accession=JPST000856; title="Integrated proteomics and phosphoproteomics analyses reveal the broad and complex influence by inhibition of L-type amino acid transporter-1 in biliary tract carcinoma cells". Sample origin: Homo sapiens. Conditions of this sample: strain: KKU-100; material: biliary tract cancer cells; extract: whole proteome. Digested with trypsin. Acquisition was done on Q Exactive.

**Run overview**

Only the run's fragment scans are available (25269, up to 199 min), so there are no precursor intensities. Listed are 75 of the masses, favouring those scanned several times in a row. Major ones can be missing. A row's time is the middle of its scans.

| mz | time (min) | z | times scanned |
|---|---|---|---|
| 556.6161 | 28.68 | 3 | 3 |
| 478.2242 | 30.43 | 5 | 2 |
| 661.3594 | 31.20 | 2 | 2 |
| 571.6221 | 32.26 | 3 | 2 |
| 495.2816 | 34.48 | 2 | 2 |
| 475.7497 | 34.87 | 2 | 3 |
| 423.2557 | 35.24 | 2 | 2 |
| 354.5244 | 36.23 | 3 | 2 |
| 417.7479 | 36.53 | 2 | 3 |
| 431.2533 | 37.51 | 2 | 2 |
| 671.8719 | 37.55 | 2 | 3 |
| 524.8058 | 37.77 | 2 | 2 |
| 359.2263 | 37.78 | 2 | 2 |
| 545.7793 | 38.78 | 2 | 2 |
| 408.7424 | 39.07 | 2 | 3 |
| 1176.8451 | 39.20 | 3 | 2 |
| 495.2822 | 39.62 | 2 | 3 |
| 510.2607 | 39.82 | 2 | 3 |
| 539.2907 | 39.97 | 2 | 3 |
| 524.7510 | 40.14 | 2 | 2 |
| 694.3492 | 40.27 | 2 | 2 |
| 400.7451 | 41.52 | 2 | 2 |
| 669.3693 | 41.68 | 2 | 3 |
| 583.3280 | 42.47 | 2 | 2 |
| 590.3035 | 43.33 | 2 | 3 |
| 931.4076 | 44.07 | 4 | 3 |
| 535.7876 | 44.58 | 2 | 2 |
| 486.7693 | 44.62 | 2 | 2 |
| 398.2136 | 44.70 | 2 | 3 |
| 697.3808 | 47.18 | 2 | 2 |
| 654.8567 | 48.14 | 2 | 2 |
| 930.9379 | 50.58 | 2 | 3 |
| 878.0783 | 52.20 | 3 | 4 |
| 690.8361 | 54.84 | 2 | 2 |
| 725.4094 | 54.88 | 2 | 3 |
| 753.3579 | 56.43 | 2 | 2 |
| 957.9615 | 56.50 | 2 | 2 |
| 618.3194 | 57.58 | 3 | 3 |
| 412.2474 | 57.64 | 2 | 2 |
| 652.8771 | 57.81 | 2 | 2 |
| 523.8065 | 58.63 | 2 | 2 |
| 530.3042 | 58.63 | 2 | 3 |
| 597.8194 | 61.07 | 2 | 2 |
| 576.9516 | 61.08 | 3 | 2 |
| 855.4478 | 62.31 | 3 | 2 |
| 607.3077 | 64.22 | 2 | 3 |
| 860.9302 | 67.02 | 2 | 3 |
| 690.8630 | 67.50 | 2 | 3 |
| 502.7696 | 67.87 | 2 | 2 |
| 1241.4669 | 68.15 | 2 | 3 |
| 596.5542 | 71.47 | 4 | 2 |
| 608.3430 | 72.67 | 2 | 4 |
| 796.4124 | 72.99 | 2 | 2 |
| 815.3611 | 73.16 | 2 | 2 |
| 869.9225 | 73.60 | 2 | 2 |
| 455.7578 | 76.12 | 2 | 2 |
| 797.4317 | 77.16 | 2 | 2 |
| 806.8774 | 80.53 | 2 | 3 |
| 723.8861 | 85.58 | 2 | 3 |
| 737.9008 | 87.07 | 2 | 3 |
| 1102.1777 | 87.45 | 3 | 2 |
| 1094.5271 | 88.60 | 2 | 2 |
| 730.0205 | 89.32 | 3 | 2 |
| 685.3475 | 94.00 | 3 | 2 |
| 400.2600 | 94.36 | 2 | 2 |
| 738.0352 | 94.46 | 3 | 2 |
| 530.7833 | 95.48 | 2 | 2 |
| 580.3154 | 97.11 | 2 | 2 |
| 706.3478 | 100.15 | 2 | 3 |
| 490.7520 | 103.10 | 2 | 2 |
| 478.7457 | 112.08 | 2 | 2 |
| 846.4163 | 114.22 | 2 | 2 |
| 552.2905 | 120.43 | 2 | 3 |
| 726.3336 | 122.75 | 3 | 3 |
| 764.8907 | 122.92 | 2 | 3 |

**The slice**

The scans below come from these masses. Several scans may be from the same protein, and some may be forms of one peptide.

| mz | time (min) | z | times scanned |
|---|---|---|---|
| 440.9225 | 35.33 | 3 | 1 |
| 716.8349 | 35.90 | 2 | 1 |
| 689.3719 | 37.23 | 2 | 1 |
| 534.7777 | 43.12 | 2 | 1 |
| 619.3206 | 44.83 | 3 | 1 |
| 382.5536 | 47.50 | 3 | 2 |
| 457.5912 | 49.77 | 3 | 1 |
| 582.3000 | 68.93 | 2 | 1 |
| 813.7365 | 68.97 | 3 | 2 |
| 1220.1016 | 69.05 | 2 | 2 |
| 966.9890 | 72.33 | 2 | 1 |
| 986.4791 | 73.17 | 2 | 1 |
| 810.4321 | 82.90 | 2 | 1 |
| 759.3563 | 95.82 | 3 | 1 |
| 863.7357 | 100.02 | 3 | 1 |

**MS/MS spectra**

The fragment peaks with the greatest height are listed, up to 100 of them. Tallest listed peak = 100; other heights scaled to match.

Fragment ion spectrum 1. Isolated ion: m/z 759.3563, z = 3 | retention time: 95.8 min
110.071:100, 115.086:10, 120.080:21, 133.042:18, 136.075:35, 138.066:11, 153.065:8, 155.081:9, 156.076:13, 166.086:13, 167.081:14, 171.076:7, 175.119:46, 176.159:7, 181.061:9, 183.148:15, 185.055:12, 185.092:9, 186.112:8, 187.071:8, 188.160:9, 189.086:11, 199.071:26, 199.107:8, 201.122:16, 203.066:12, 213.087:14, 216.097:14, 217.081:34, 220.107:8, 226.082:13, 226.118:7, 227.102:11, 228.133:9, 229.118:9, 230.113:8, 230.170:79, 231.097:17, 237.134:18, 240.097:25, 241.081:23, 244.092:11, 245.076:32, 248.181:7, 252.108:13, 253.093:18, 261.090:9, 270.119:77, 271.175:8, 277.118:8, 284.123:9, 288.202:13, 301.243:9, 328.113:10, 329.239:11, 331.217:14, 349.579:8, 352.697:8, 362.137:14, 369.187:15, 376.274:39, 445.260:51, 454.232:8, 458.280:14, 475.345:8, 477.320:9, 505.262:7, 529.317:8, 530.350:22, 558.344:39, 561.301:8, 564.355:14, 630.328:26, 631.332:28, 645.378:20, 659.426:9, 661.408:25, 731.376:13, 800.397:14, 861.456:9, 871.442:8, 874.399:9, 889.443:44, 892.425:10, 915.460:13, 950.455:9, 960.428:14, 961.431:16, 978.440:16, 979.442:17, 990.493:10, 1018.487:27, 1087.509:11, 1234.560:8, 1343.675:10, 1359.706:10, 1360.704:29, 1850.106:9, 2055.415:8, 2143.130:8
Fragment matches: 270.12 -> y2+, 369.19 -> y3+, 331.22 -> b1+, 445.26 -> b2+, 558.34 -> b3+, 645.38 -> b4+, 889.44 -> b6+, 1018.49 -> b7+, 1234.56 -> b9+, 252.11 -> y2-H2O+, 253.09 -> y2-NH3+, 871.44 -> b6-H2O+, 1087.51 -> b8-H2O+, 530.35 -> a3+, 990.49 -> a7+, 362.14 -> internal TEM, 110.07 -> H immonium, 230.17 -> cleaved tag
Proposed sequence: (tmt)-TNISDEESEQATEMLVHN - 99%

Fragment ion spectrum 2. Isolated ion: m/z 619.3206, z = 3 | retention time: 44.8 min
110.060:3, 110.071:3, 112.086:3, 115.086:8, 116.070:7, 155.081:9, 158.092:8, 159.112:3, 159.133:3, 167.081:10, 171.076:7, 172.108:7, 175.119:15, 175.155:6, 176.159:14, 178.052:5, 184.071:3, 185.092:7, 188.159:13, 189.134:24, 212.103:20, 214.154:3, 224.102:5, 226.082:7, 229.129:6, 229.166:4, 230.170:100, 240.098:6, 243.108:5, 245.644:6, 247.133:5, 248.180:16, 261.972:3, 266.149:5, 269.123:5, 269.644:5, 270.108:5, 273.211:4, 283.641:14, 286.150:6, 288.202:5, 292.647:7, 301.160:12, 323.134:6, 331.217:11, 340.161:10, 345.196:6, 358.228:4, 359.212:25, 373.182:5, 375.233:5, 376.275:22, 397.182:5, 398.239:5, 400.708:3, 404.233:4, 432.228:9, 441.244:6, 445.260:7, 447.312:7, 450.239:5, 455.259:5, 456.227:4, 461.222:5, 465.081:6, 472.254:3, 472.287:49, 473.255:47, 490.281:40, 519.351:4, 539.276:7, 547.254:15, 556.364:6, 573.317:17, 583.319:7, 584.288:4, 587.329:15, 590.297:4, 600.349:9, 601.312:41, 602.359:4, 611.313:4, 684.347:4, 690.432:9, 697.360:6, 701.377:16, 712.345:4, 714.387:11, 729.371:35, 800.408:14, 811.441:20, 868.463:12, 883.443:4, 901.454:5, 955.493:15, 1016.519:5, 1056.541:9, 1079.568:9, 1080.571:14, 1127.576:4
Fragment matches: 189.13 -> y1+, 288.20 -> y2+, 375.23 -> y3+, 472.29 -> y4+, 600.35 -> y5+, 714.39 -> y6+, 811.44 -> y7+, 868.46 -> y8+, 955.49 -> y9+, 1056.54 -> y10+, 1127.58 -> y11+, 359.21 -> b1+, 473.26 -> b2+, 601.31 -> b3+, 729.37 -> b4+, 800.41 -> b5+, 901.45 -> b6+, 172.11 -> y1-NH3+, 455.26 -> y4-NH3+, 583.32 -> y5-NH3+, 697.36 -> y6-NH3+, 456.23 -> b2-NH3+, 584.29 -> b3-NH3+, 712.35 -> b4-NH3+, 883.44 -> b6-H2O+, 331.22 -> a1+, 445.26 -> a2+, 573.32 -> a3+, 701.38 -> a4+, 269.12 -> internal GPN, 340.16 -> internal PNQ, 397.18 -> internal GPNQ, 230.17 -> cleaved tag
Proposed sequence: (tmt)-ENQQATSGPNQPSVR(me) - 90%

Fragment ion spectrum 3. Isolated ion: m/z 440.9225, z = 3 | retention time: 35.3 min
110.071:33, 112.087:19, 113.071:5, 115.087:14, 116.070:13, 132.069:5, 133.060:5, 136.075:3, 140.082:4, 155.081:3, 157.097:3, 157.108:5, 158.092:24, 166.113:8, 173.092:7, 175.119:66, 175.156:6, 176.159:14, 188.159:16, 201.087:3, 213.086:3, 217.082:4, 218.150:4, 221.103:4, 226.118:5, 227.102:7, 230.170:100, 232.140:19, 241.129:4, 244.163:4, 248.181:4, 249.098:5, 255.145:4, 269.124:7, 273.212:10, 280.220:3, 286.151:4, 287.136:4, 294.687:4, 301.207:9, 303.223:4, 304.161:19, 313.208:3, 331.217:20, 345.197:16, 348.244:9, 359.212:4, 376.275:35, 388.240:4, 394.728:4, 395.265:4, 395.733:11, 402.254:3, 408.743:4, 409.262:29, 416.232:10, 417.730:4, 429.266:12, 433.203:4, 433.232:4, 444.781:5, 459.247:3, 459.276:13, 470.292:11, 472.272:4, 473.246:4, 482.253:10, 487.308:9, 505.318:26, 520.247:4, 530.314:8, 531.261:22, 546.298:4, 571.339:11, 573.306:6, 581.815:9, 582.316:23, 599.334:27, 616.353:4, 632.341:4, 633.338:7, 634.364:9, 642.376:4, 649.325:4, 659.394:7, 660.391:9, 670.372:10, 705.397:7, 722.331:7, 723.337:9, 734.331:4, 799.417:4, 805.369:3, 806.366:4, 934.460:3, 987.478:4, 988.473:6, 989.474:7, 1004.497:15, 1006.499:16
Fragment matches: 376.28 -> y1+, 505.32 -> y2+, 634.36 -> y3+, 705.40 -> y4+, 331.22 -> b1+, 244.16 -> b2++, 616.35 -> b3+, 473.25 -> b6++, 487.31 -> y2-H2O+, 470.29 -> b2-NH3+, 599.33 -> b3-NH3+, 670.37 -> b4-NH3+, 799.42 -> b5-NH3+, 303.22 -> a1+, 112.09 -> R-NH3 immonium, 230.17 -> cleaved tag
Proposed sequence: (tmt)-TREAEEK(tmt) - 95%

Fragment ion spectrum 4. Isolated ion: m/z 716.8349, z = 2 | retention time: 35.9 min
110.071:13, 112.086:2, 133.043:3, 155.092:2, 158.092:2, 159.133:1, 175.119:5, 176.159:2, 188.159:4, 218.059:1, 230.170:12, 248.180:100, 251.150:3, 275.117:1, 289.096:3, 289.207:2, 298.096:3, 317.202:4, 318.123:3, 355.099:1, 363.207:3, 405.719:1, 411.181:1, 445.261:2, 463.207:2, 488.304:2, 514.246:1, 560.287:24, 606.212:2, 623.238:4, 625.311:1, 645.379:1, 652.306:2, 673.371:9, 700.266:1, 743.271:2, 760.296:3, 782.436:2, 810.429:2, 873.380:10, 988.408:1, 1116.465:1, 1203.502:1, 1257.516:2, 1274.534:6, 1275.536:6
Fragment matches: 175.12 -> y1+, 463.21 -> y4+, 623.24 -> y5+, 760.30 -> y6+, 873.38 -> y7+, 988.41 -> y8+, 1116.47 -> y9+, 317.20 -> b1+, 445.26 -> b2+, 560.29 -> b3+, 673.37 -> b4+, 810.43 -> b5+, 405.72 -> b5++, 514.25 -> b7++, 158.09 -> y1-NH3+, 318.12 -> y2-NH3+, 606.21 -> y5-NH3+, 743.27 -> y6-NH3+, 289.21 -> a1+, 645.38 -> a4+, 782.44 -> a5+, 289.10 -> internal C(cam)GA, 411.18 -> internal LHC(cam), 110.07 -> H immonium, 112.09 -> R-NH3 immonium, 133.04 -> C(cam) immonium, 230.17 -> cleaved tag
Proposed sequence: (tmt)-SQDLHC(cam)GAC(cam)R - 99%

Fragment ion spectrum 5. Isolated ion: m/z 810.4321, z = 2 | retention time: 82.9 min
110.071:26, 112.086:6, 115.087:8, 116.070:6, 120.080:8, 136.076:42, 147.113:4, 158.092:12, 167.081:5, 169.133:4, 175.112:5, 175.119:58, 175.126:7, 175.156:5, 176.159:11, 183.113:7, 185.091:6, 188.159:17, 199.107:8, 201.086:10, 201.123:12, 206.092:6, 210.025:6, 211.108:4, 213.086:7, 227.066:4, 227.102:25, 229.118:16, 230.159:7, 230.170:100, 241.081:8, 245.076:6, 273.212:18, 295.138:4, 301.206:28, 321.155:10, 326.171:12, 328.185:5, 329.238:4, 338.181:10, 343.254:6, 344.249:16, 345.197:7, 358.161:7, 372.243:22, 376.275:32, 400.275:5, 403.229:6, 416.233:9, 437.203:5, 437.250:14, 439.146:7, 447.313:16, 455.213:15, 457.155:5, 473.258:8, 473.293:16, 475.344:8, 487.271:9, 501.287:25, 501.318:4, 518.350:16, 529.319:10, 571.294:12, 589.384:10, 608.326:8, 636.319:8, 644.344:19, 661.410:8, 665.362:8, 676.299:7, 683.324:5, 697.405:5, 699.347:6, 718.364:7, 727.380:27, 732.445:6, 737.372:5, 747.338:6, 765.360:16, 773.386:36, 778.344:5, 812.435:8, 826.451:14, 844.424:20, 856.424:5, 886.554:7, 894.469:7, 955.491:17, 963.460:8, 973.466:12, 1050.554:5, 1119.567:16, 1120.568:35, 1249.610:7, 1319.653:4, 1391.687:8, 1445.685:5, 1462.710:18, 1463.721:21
Fragment matches: 175.12 -> y1+, 338.18 -> y2+, 437.25 -> y3+, 665.36 -> y5+, 1119.57 -> y9+, 1319.65 -> y11+, 301.21 -> b1+, 372.24 -> b2+, 501.29 -> b3+, 727.38 -> b5+, 826.45 -> b6+, 955.49 -> b7+, 158.09 -> y1-NH3+, 321.16 -> y2-NH3+, 273.21 -> a1+, 344.25 -> a2+, 473.29 -> a3+, 326.17 -> internal PEV, 328.19 -> internal VEV, 358.16 -> internal EVE, 455.21 -> internal EPEV, 683.32 -> internal PEVEVE, 112.09 -> R-NH3 immonium, 136.08 -> Y immonium, 230.17 -> cleaved tag
Proposed sequence: (tmt)-AAEPEVEVEVYR - 90%

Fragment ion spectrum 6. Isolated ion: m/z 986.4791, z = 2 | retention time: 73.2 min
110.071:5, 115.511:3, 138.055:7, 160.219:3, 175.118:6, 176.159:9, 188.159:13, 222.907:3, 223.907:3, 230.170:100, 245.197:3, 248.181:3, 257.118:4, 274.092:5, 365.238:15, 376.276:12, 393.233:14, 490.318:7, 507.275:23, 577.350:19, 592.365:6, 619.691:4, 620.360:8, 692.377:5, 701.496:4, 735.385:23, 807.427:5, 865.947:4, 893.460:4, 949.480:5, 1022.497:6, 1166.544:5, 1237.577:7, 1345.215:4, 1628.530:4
Fragment matches: 376.28 -> y1+, 490.32 -> y2+, 577.35 -> y3+, 692.38 -> y4+, 1166.54 -> y8+, 1237.58 -> y9+, 393.23 -> b1+, 507.28 -> b2+, 620.36 -> b3+, 735.39 -> b4+, 893.46 -> b6+, 1022.50 -> b7+, 365.24 -> a1+, 592.37 -> a3+, 230.17 -> cleaved tag
Proposed sequence: (tmt)-YNLDASEEEDSNK(tmt) - 99%

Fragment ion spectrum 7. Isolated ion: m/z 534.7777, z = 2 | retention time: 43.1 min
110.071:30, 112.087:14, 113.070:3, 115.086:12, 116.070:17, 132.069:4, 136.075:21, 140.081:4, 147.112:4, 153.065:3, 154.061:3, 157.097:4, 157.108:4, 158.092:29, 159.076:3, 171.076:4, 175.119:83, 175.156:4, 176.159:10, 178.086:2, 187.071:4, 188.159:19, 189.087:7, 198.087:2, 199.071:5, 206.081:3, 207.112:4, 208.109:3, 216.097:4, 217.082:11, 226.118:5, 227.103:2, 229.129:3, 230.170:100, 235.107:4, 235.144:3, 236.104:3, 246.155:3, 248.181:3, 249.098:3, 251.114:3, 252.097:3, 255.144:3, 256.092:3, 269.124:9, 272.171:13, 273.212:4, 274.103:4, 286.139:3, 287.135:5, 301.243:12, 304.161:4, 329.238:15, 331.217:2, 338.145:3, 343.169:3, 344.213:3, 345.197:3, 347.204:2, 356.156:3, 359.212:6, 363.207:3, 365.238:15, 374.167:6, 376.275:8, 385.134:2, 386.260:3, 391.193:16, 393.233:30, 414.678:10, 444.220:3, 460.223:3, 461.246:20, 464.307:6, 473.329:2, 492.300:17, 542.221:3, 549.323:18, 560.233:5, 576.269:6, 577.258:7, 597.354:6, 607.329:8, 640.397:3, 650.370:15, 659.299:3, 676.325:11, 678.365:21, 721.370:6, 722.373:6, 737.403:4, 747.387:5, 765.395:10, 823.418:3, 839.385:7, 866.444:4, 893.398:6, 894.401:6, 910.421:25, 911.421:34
Fragment matches: 175.12 -> y1+, 304.16 -> y2+, 391.19 -> y3+, 577.26 -> y5+, 676.33 -> y6+, 393.23 -> b1+, 492.30 -> b2+, 549.32 -> b3+, 678.37 -> b4+, 765.40 -> b5+, 157.11 -> y1-H2O+, 158.09 -> y1-NH3+, 287.14 -> y2-NH3+, 374.17 -> y3-NH3+, 560.23 -> y5-NH3+, 659.30 -> y6-NH3+, 747.39 -> b5-H2O+, 365.24 -> a1+, 464.31 -> a2+, 650.37 -> a4+, 737.40 -> a5+, 256.09 -> internal GES-H2O, 274.10 -> internal GES, 286.14 -> internal VGE, 112.09 -> R-NH3 immonium, 136.08 -> Y immonium, 230.17 -> cleaved tag
Proposed sequence: (tmt)-YVGESER - 99%

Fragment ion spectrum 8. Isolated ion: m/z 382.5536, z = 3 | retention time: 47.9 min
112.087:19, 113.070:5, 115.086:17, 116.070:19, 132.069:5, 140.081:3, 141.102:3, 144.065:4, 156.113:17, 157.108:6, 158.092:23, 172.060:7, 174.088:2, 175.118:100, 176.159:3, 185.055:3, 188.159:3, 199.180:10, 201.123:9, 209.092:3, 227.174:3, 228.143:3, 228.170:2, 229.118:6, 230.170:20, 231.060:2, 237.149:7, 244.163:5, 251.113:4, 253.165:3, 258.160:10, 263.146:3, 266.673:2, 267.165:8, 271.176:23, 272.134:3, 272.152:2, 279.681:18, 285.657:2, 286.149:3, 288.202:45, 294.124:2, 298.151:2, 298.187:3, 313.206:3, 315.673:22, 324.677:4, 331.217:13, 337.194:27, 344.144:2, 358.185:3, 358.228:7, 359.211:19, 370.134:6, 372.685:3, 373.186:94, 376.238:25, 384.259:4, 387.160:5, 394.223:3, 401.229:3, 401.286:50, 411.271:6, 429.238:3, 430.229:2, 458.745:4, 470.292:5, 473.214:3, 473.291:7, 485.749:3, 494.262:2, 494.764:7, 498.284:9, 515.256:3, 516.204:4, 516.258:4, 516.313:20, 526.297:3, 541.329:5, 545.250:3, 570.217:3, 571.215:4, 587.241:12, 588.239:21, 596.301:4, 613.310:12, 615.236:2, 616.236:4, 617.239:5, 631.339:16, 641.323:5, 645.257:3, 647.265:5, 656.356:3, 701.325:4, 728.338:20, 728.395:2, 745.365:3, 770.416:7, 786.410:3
Fragment matches: 175.12 -> y1+, 288.20 -> y2+, 401.29 -> y3+, 516.31 -> y4+, 631.34 -> y5+, 394.22 -> y6++, 359.21 -> b1+, 258.16 -> b2++, 315.67 -> b3++, 745.37 -> b4+, 373.19 -> b4++, 157.11 -> y1-H2O+, 158.09 -> y1-NH3+, 271.18 -> y2-NH3+, 384.26 -> y3-NH3+, 770.42 -> y6-NH3+, 498.28 -> b2-NH3+, 613.31 -> b3-NH3+, 728.34 -> b4-NH3+, 331.22 -> a1+, 199.18 -> internal IL-CO, 201.12 -> internal DI-CO, 227.17 -> internal IL, 229.12 -> internal DI, 231.06 -> internal DD, 272.13 -> internal RD, 344.14 -> internal DDI, 387.16 -> internal RDD, 112.09 -> R-NH3 immonium, 230.17 -> cleaved tag
Proposed sequence: (tmt)-ERDDILR - 99%

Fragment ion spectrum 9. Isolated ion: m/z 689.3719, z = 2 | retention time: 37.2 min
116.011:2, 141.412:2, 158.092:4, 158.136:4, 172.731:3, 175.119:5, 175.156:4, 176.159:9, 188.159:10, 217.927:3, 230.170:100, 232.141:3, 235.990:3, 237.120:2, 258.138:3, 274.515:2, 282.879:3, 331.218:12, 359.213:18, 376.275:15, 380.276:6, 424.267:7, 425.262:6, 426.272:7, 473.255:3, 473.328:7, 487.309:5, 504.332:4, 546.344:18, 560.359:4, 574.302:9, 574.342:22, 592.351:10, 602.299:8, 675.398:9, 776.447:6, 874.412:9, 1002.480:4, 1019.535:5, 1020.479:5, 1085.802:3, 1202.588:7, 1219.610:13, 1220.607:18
Fragment matches: 376.28 -> y1+, 504.33 -> y2+, 675.40 -> y4+, 776.45 -> y5+, 1019.54 -> y7+, 359.21 -> b1+, 473.26 -> b2+, 602.30 -> b3+, 874.41 -> b6+, 1002.48 -> b7+, 487.31 -> y2-NH3+, 331.22 -> a1+, 574.30 -> a3+, 230.17 -> cleaved tag
Proposed sequence: (tmt)-ENETGNQK(tmt) - 99%

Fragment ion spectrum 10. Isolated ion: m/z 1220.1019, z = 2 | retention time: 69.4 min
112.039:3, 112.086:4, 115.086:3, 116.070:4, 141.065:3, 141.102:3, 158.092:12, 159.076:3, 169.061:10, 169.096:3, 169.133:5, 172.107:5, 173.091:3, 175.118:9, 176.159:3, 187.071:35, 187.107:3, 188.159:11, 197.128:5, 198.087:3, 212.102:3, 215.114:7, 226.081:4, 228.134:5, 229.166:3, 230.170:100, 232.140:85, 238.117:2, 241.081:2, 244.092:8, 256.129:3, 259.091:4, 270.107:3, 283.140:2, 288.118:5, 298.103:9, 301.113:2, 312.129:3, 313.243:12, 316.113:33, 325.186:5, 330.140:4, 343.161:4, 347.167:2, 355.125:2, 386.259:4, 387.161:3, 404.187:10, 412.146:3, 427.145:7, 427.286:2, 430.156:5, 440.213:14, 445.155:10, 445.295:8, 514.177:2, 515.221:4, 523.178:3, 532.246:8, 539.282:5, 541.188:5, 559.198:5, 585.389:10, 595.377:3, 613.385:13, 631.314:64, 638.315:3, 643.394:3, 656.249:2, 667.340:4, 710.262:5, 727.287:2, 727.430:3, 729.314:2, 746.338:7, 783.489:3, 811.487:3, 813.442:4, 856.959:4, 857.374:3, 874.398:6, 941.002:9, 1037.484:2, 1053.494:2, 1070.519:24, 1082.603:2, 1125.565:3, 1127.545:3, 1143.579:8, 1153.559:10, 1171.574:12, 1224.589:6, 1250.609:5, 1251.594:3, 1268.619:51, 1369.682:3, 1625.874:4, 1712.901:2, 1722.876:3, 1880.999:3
Fragment matches: 175.12 -> y1+, 232.14 -> y2+, 347.17 -> y3+, 404.19 -> y4+, 532.25 -> y5+, 631.31 -> y6+, 746.34 -> y7+, 874.40 -> y8+, 1070.52 -> y10+, 1625.87 -> y13+, 813.44 -> y13++, 1712.90 -> y14+, 856.96 -> y14++, 1881.00 -> y16+, 941.00 -> y16++, 187.07 -> b2+, 316.11 -> b3+, 445.16 -> b4+, 559.20 -> b5+, 656.25 -> b6+, 727.29 -> b7+, 1171.57 -> b9+, 1268.62 -> b10+, 1369.68 -> b11+, 158.09 -> y1-NH3+, 215.11 -> y2-NH3+, 330.14 -> y3-NH3+, 387.16 -> y4-NH3+, 515.22 -> y5-NH3+, 729.31 -> y7-NH3+, 857.37 -> y8-NH3+, 1053.49 -> y10-NH3+, 169.06 -> b2-H2O+, 298.10 -> b3-H2O+, 427.15 -> b4-H2O+, 541.19 -> b5-H2O+, 710.26 -> b7-NH3+, 1153.56 -> b9-H2O+, 1250.61 -> b10-H2O+, 1251.59 -> b10-NH3+, 159.08 -> a2+, 288.12 -> a3+, 1143.58 -> a9+, 141.10 -> internal PA-CO, 169.10 -> internal PA, 169.13 -> internal PV-CO, 197.13 -> internal PV, 212.10 -> internal NP, 226.08 -> internal EN-H2O, 228.13 -> internal VQ, 238.12 -> internal PAS-H2O, 241.08 -> internal EE-H2O, 244.09 -> internal EN, 256.13 -> internal PAS, 259.09 -> internal EE, 283.14 -> internal NPA, 301.11 -> internal QGD, 325.19 -> internal PVQ, 343.16 -> internal VQD, 427.29 -> internal SK(tmt)-H2O, 430.16 -> internal GEEN, 440.21 -> internal PVQD, 445.30 -> internal SK(tmt), 539.28 -> internal PVQDV, 613.39 -> internal PASK(tmt), 638.32 -> internal PTPVQD, 643.39 -> internal SK(tmt)PT, 667.34 -> internal PVQDVQ, 811.49 -> internal PASK(tmt)PT, 112.09 -> R-NH3 immonium, 230.17 -> cleaved tag
Proposed sequence: (ac)-SGEENPASK(tmt)PTPVQDVQGDGR - 99%

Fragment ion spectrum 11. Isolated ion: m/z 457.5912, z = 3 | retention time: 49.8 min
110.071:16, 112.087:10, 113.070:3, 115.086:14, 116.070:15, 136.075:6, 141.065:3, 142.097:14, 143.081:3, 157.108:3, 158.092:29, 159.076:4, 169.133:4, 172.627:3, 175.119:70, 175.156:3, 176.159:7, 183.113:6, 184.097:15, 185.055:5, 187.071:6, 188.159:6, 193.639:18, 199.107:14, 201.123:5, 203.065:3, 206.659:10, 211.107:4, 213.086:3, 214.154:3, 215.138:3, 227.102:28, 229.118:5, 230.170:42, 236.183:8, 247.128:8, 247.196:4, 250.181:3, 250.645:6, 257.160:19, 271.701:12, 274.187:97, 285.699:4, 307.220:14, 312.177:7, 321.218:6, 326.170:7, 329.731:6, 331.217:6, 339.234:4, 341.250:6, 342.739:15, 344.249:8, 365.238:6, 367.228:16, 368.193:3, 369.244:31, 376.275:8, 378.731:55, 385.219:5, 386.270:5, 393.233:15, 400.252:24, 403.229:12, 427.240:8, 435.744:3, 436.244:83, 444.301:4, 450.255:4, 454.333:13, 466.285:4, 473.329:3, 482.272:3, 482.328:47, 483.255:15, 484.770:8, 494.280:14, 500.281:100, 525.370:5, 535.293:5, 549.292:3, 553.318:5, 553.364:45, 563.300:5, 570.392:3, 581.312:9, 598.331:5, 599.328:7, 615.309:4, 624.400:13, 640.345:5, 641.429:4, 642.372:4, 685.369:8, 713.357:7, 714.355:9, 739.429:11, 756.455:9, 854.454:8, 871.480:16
Fragment matches: 175.12 -> y1+, 274.19 -> y2+, 403.23 -> y3+, 500.28 -> y4+, 250.65 -> y4++, 615.31 -> y5+, 386.27 -> b1+, 193.64 -> b1++, 250.18 -> b2++, 570.39 -> b3+, 285.70 -> b3++, 641.43 -> b4+, 321.22 -> b4++, 756.46 -> b5+, 378.73 -> b5++, 871.48 -> b6+, 436.24 -> b6++, 484.77 -> b7++, 549.29 -> b8++, 157.11 -> y1-H2O+, 158.09 -> y1-NH3+, 257.16 -> y2-NH3+, 385.22 -> y3-H2O+, 482.27 -> y4-H2O+, 483.26 -> y4-NH3+, 482.33 -> b2-NH3+, 553.36 -> b3-NH3+, 624.40 -> b4-NH3+, 739.43 -> b5-NH3+, 854.45 -> b6-NH3+, 427.24 -> b6-H2O++, 115.09 -> internal AA-CO, 143.08 -> internal AA, 159.08 -> internal AD-CO, 187.07 -> internal AD, 199.11 -> internal PE-CO, 201.12 -> internal EV-CO, 211.11 -> internal EV-H2O, 213.09 -> internal DP, 227.10 -> internal PE, 229.12 -> internal EV, 326.17 -> internal PEV, 112.09 -> R-NH3 immonium, 230.17 -> cleaved tag
Proposed sequence: (tmt)-RLAADDPEVR - 99%

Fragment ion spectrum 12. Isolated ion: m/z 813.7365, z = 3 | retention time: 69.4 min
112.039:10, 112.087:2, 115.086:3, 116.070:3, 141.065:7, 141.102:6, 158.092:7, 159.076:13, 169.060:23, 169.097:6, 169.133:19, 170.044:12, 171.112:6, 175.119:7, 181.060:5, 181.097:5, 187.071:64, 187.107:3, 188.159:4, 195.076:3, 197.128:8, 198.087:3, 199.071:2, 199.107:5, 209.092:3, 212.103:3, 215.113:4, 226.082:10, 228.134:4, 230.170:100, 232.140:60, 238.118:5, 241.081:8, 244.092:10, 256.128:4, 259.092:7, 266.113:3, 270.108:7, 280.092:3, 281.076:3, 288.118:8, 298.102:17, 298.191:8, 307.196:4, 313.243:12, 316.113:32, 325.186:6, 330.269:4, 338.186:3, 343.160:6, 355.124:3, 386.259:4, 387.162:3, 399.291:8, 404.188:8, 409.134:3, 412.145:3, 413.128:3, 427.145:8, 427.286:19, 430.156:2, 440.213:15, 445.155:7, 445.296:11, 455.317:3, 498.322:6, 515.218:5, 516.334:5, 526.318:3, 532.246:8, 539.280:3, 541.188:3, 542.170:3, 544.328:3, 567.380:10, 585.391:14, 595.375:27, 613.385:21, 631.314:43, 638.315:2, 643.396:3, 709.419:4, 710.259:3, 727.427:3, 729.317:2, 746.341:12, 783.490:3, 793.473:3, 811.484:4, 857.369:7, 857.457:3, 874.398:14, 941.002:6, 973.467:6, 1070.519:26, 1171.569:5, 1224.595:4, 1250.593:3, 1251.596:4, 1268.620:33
The same neutral mass as scan 10, at another charge and at about the same time. Shared peaks include scan 10's y2+, y4+, y5+, y6+, y7+, y8+, y10+ and y16++.
Fragment matches: 175.12 -> y1+, 232.14 -> y2+, 404.19 -> y4+, 532.25 -> y5+, 631.31 -> y6+, 746.34 -> y7+, 874.40 -> y8+, 973.47 -> y9+, 1070.52 -> y10+, 941.00 -> y16++, 187.07 -> b2+, 316.11 -> b3+, 445.16 -> b4+, 1171.57 -> b9+, 1268.62 -> b10+, 158.09 -> y1-NH3+, 215.11 -> y2-NH3+, 387.16 -> y4-NH3+, 515.22 -> y5-NH3+, 729.32 -> y7-NH3+, 857.37 -> y8-NH3+, 169.06 -> b2-H2O+, 298.10 -> b3-H2O+, 427.15 -> b4-H2O+, 541.19 -> b5-H2O+, 542.17 -> b5-NH3+, 710.26 -> b7-NH3+, 1251.60 -> b10-NH3+, 159.08 -> a2+, 288.12 -> a3+, 141.10 -> internal PA-CO, 169.10 -> internal PA, 169.13 -> internal PV-CO, 171.11 -> internal PT-CO, 181.10 -> internal PT-H2O, 197.13 -> internal PV, 199.11 -> internal PT, 212.10 -> internal NP, 226.08 -> internal EN-H2O, 228.13 -> internal VQ, 238.12 -> internal PAS-H2O, 241.08 -> internal EE-H2O, 244.09 -> internal EN, 256.13 -> internal PAS, 259.09 -> internal EE, 325.19 -> internal PVQ, 343.16 -> internal VQD, 427.29 -> internal SK(tmt)-H2O, 430.16 -> internal GEEN, 440.21 -> internal PVQD, 445.30 -> internal SK(tmt), 455.32 -> internal K(tmt)P, 498.32 -> internal ASK(tmt)-H2O, 516.33 -> internal ASK(tmt), 539.28 -> internal PVQDV, 613.39 -> internal PASK(tmt), 638.32 -> internal PTPVQD, 643.40 -> internal SK(tmt)PT, 811.48 -> internal PASK(tmt)PT, 112.09 -> R-NH3 immonium, 230.17 -> cleaved tag
Proposed sequence: (ac)-SGEENPASK(tmt)PTPVQDVQGDGR - 99%

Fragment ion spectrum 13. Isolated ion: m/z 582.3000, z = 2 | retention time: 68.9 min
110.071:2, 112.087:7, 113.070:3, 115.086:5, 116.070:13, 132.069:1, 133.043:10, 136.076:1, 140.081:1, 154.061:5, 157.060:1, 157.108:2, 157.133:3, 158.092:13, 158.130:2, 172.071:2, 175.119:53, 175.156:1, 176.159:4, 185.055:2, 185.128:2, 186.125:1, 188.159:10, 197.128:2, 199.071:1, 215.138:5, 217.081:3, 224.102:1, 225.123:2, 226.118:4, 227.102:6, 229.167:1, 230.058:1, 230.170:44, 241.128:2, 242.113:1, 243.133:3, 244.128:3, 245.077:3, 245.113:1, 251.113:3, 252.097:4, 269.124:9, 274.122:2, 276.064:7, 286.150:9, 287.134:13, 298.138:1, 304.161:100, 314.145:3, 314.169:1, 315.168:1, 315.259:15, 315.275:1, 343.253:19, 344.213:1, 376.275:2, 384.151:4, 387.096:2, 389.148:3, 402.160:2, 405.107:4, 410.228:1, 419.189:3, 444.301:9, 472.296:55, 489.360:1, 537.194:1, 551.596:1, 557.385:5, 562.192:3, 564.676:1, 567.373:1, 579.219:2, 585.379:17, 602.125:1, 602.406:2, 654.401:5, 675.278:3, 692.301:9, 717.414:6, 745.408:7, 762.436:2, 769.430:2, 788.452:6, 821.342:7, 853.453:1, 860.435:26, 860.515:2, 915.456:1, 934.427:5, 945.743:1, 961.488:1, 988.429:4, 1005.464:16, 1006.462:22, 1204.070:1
Fragment matches: 175.12 -> y1+, 304.16 -> y2+, 419.19 -> y3+, 579.22 -> y4+, 692.30 -> y5+, 821.34 -> y6+, 343.25 -> b1+, 472.30 -> b2+, 585.38 -> b3+, 745.41 -> b4+, 860.44 -> b5+, 157.11 -> y1-H2O+, 158.09 -> y1-NH3+, 286.15 -> y2-H2O+, 287.13 -> y2-NH3+, 402.16 -> y3-NH3+, 562.19 -> y4-NH3+, 675.28 -> y5-NH3+, 567.37 -> b3-H2O+, 315.26 -> a1+, 444.30 -> a2+, 557.39 -> a3+, 717.41 -> a4+, 215.14 -> internal EL-CO, 217.08 -> internal DE-CO, 225.12 -> internal EL-H2O, 243.13 -> internal EL, 245.08 -> internal DE, 274.12 -> internal LC(cam), 276.06 -> internal C(cam)D, 387.10 -> internal C(cam)DE-H2O, 389.15 -> internal LC(cam)D, 405.11 -> internal C(cam)DE, 112.09 -> R-NH3 immonium, 133.04 -> C(cam) immonium, 230.17 -> cleaved tag
Proposed sequence: (tmt)-LELC(cam)DER - 99%

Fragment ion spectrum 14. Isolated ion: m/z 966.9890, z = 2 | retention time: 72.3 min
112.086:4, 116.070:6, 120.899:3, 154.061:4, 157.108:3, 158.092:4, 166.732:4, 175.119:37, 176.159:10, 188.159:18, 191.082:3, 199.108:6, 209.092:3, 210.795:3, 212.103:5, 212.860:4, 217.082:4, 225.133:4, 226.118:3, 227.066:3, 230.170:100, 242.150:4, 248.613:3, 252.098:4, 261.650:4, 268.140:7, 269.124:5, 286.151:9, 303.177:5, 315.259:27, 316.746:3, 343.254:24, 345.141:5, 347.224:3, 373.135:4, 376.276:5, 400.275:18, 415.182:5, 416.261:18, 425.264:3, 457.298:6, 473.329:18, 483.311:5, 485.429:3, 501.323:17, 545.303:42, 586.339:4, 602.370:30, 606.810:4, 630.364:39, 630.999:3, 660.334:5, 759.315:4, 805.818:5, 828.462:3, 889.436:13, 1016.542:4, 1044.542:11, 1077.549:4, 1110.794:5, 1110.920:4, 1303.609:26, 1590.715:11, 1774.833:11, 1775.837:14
Fragment matches: 175.12 -> y1+, 303.18 -> y2+, 416.26 -> y3+, 545.30 -> y4+, 660.33 -> y5+, 889.44 -> y7+, 1303.61 -> y11+, 1590.72 -> y14+, 343.25 -> b1+, 400.28 -> b2+, 501.32 -> b3+, 630.36 -> b4+, 828.46 -> b6+, 1044.54 -> b8+, 157.11 -> y1-H2O+, 158.09 -> y1-NH3+, 286.15 -> y2-NH3+, 483.31 -> b3-H2O+, 315.26 -> a1+, 473.33 -> a3+, 602.37 -> a4+, 1016.54 -> a8+, 199.11 -> internal PT, 217.08 -> internal SE, 242.15 -> internal LQ, 345.14 -> internal TQD, 373.14 -> internal QDE, 415.18 -> internal EPTS, 112.09 -> R-NH3 immonium, 230.17 -> cleaved tag
Proposed sequence: (tmt)-LGTEPTSETQDELQR - 99%

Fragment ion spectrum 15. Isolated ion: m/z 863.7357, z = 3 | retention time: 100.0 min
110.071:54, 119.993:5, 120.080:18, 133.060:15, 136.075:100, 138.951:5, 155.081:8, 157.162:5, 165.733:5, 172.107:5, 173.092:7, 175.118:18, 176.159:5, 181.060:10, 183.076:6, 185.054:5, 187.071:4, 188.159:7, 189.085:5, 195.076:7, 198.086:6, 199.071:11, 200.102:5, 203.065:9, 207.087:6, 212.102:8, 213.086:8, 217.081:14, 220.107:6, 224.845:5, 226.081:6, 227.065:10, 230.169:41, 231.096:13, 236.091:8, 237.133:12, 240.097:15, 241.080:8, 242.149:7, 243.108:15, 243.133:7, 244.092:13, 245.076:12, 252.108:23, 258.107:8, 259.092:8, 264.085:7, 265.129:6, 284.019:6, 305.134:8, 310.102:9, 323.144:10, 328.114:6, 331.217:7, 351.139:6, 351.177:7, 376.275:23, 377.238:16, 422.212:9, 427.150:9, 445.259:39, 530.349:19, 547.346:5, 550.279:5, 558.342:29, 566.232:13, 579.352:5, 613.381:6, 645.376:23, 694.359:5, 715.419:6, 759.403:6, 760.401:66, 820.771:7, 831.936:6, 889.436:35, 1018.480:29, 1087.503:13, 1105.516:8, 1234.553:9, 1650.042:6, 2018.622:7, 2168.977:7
Compared with scan 1, this peptide measures about 313.14 Da heavier. Shared peaks include that scan's b1+, b2+, b3+, b4+, b6+, b7+ and b9+.
Fragment matches: 133.06 -> y1+, 331.22 -> b1+, 445.26 -> b2+, 558.34 -> b3+, 645.38 -> b4+, 760.40 -> b5+, 889.44 -> b6+, 1018.48 -> b7+, 1105.52 -> b8+, 1234.55 -> b9+, 243.11 -> y2-H2O+, 244.09 -> y2-NH3+, 566.23 -> y5-NH3+, 1087.50 -> b8-H2O+, 530.35 -> a3+, 323.14 -> internal HNA, 351.18 -> internal VHN, 422.21 -> internal VHNA, 110.07 -> H immonium, 230.17 -> cleaved tag
Proposed sequence: (tmt)-TNISDEESEQATEMLVHNAQN - 99%

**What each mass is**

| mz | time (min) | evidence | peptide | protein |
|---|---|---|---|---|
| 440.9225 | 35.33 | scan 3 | (tmt)-TREAEEK(tmt) | AXIN1 (or a close relative) |
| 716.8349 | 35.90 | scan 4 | (tmt)-SQDLHC(cam)GAC(cam)R | CNPY2 |
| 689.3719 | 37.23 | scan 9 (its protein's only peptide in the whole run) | (tmt)-ENETGNQK(tmt) | DNAJC14 (rests on one peptide) |
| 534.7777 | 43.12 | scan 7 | (tmt)-YVGESER | NVL (or a close relative) |
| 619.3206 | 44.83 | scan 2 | (tmt)-ENQQATSGPNQPSVR(me) | YBX3 |
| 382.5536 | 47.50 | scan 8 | (tmt)-ERDDILR | VCL |
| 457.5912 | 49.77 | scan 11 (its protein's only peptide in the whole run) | (tmt)-RLAADDPEVR | EFNA1 (rests on one peptide) |
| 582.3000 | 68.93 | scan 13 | (tmt)-LELC(cam)DER | UQCRH |
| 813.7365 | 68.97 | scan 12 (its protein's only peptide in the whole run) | (ac)-SGEENPASK(tmt)PTPVQDVQGDGR | PAFAH1B3 (rests on one peptide) |
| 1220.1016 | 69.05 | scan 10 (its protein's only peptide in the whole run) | (ac)-SGEENPASK(tmt)PTPVQDVQGDGR | PAFAH1B3 (rests on one peptide) |
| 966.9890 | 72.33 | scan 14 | (tmt)-LGTEPTSETQDELQR | NVL |
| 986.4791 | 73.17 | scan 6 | (tmt)-YNLDASEEEDSNK(tmt) | ZRANB2 (or a close relative) |
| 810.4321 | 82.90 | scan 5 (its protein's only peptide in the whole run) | (tmt)-AAEPEVEVEVYR | KIAA0930 (rests on one peptide) |
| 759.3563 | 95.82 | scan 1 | (tmt)-TNISDEESEQATEMLVHN | VCL |
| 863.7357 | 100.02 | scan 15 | (tmt)-TNISDEESEQATEMLVHNAQN | VCL |

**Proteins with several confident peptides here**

- Scans 1, 8 and 15: 3 peptides of Vinculin (VCL, P18206). These scans cover residues 427-433 and 1077-1097 of its 1134 residues.
- Scans 7 and 14: 2 peptides of Nuclear valosin-containing protein-like (NVL, O15381). These scans cover residues 516-530 and 655-661 of its 856 residues. 1 of the peptides could also come from a close relative.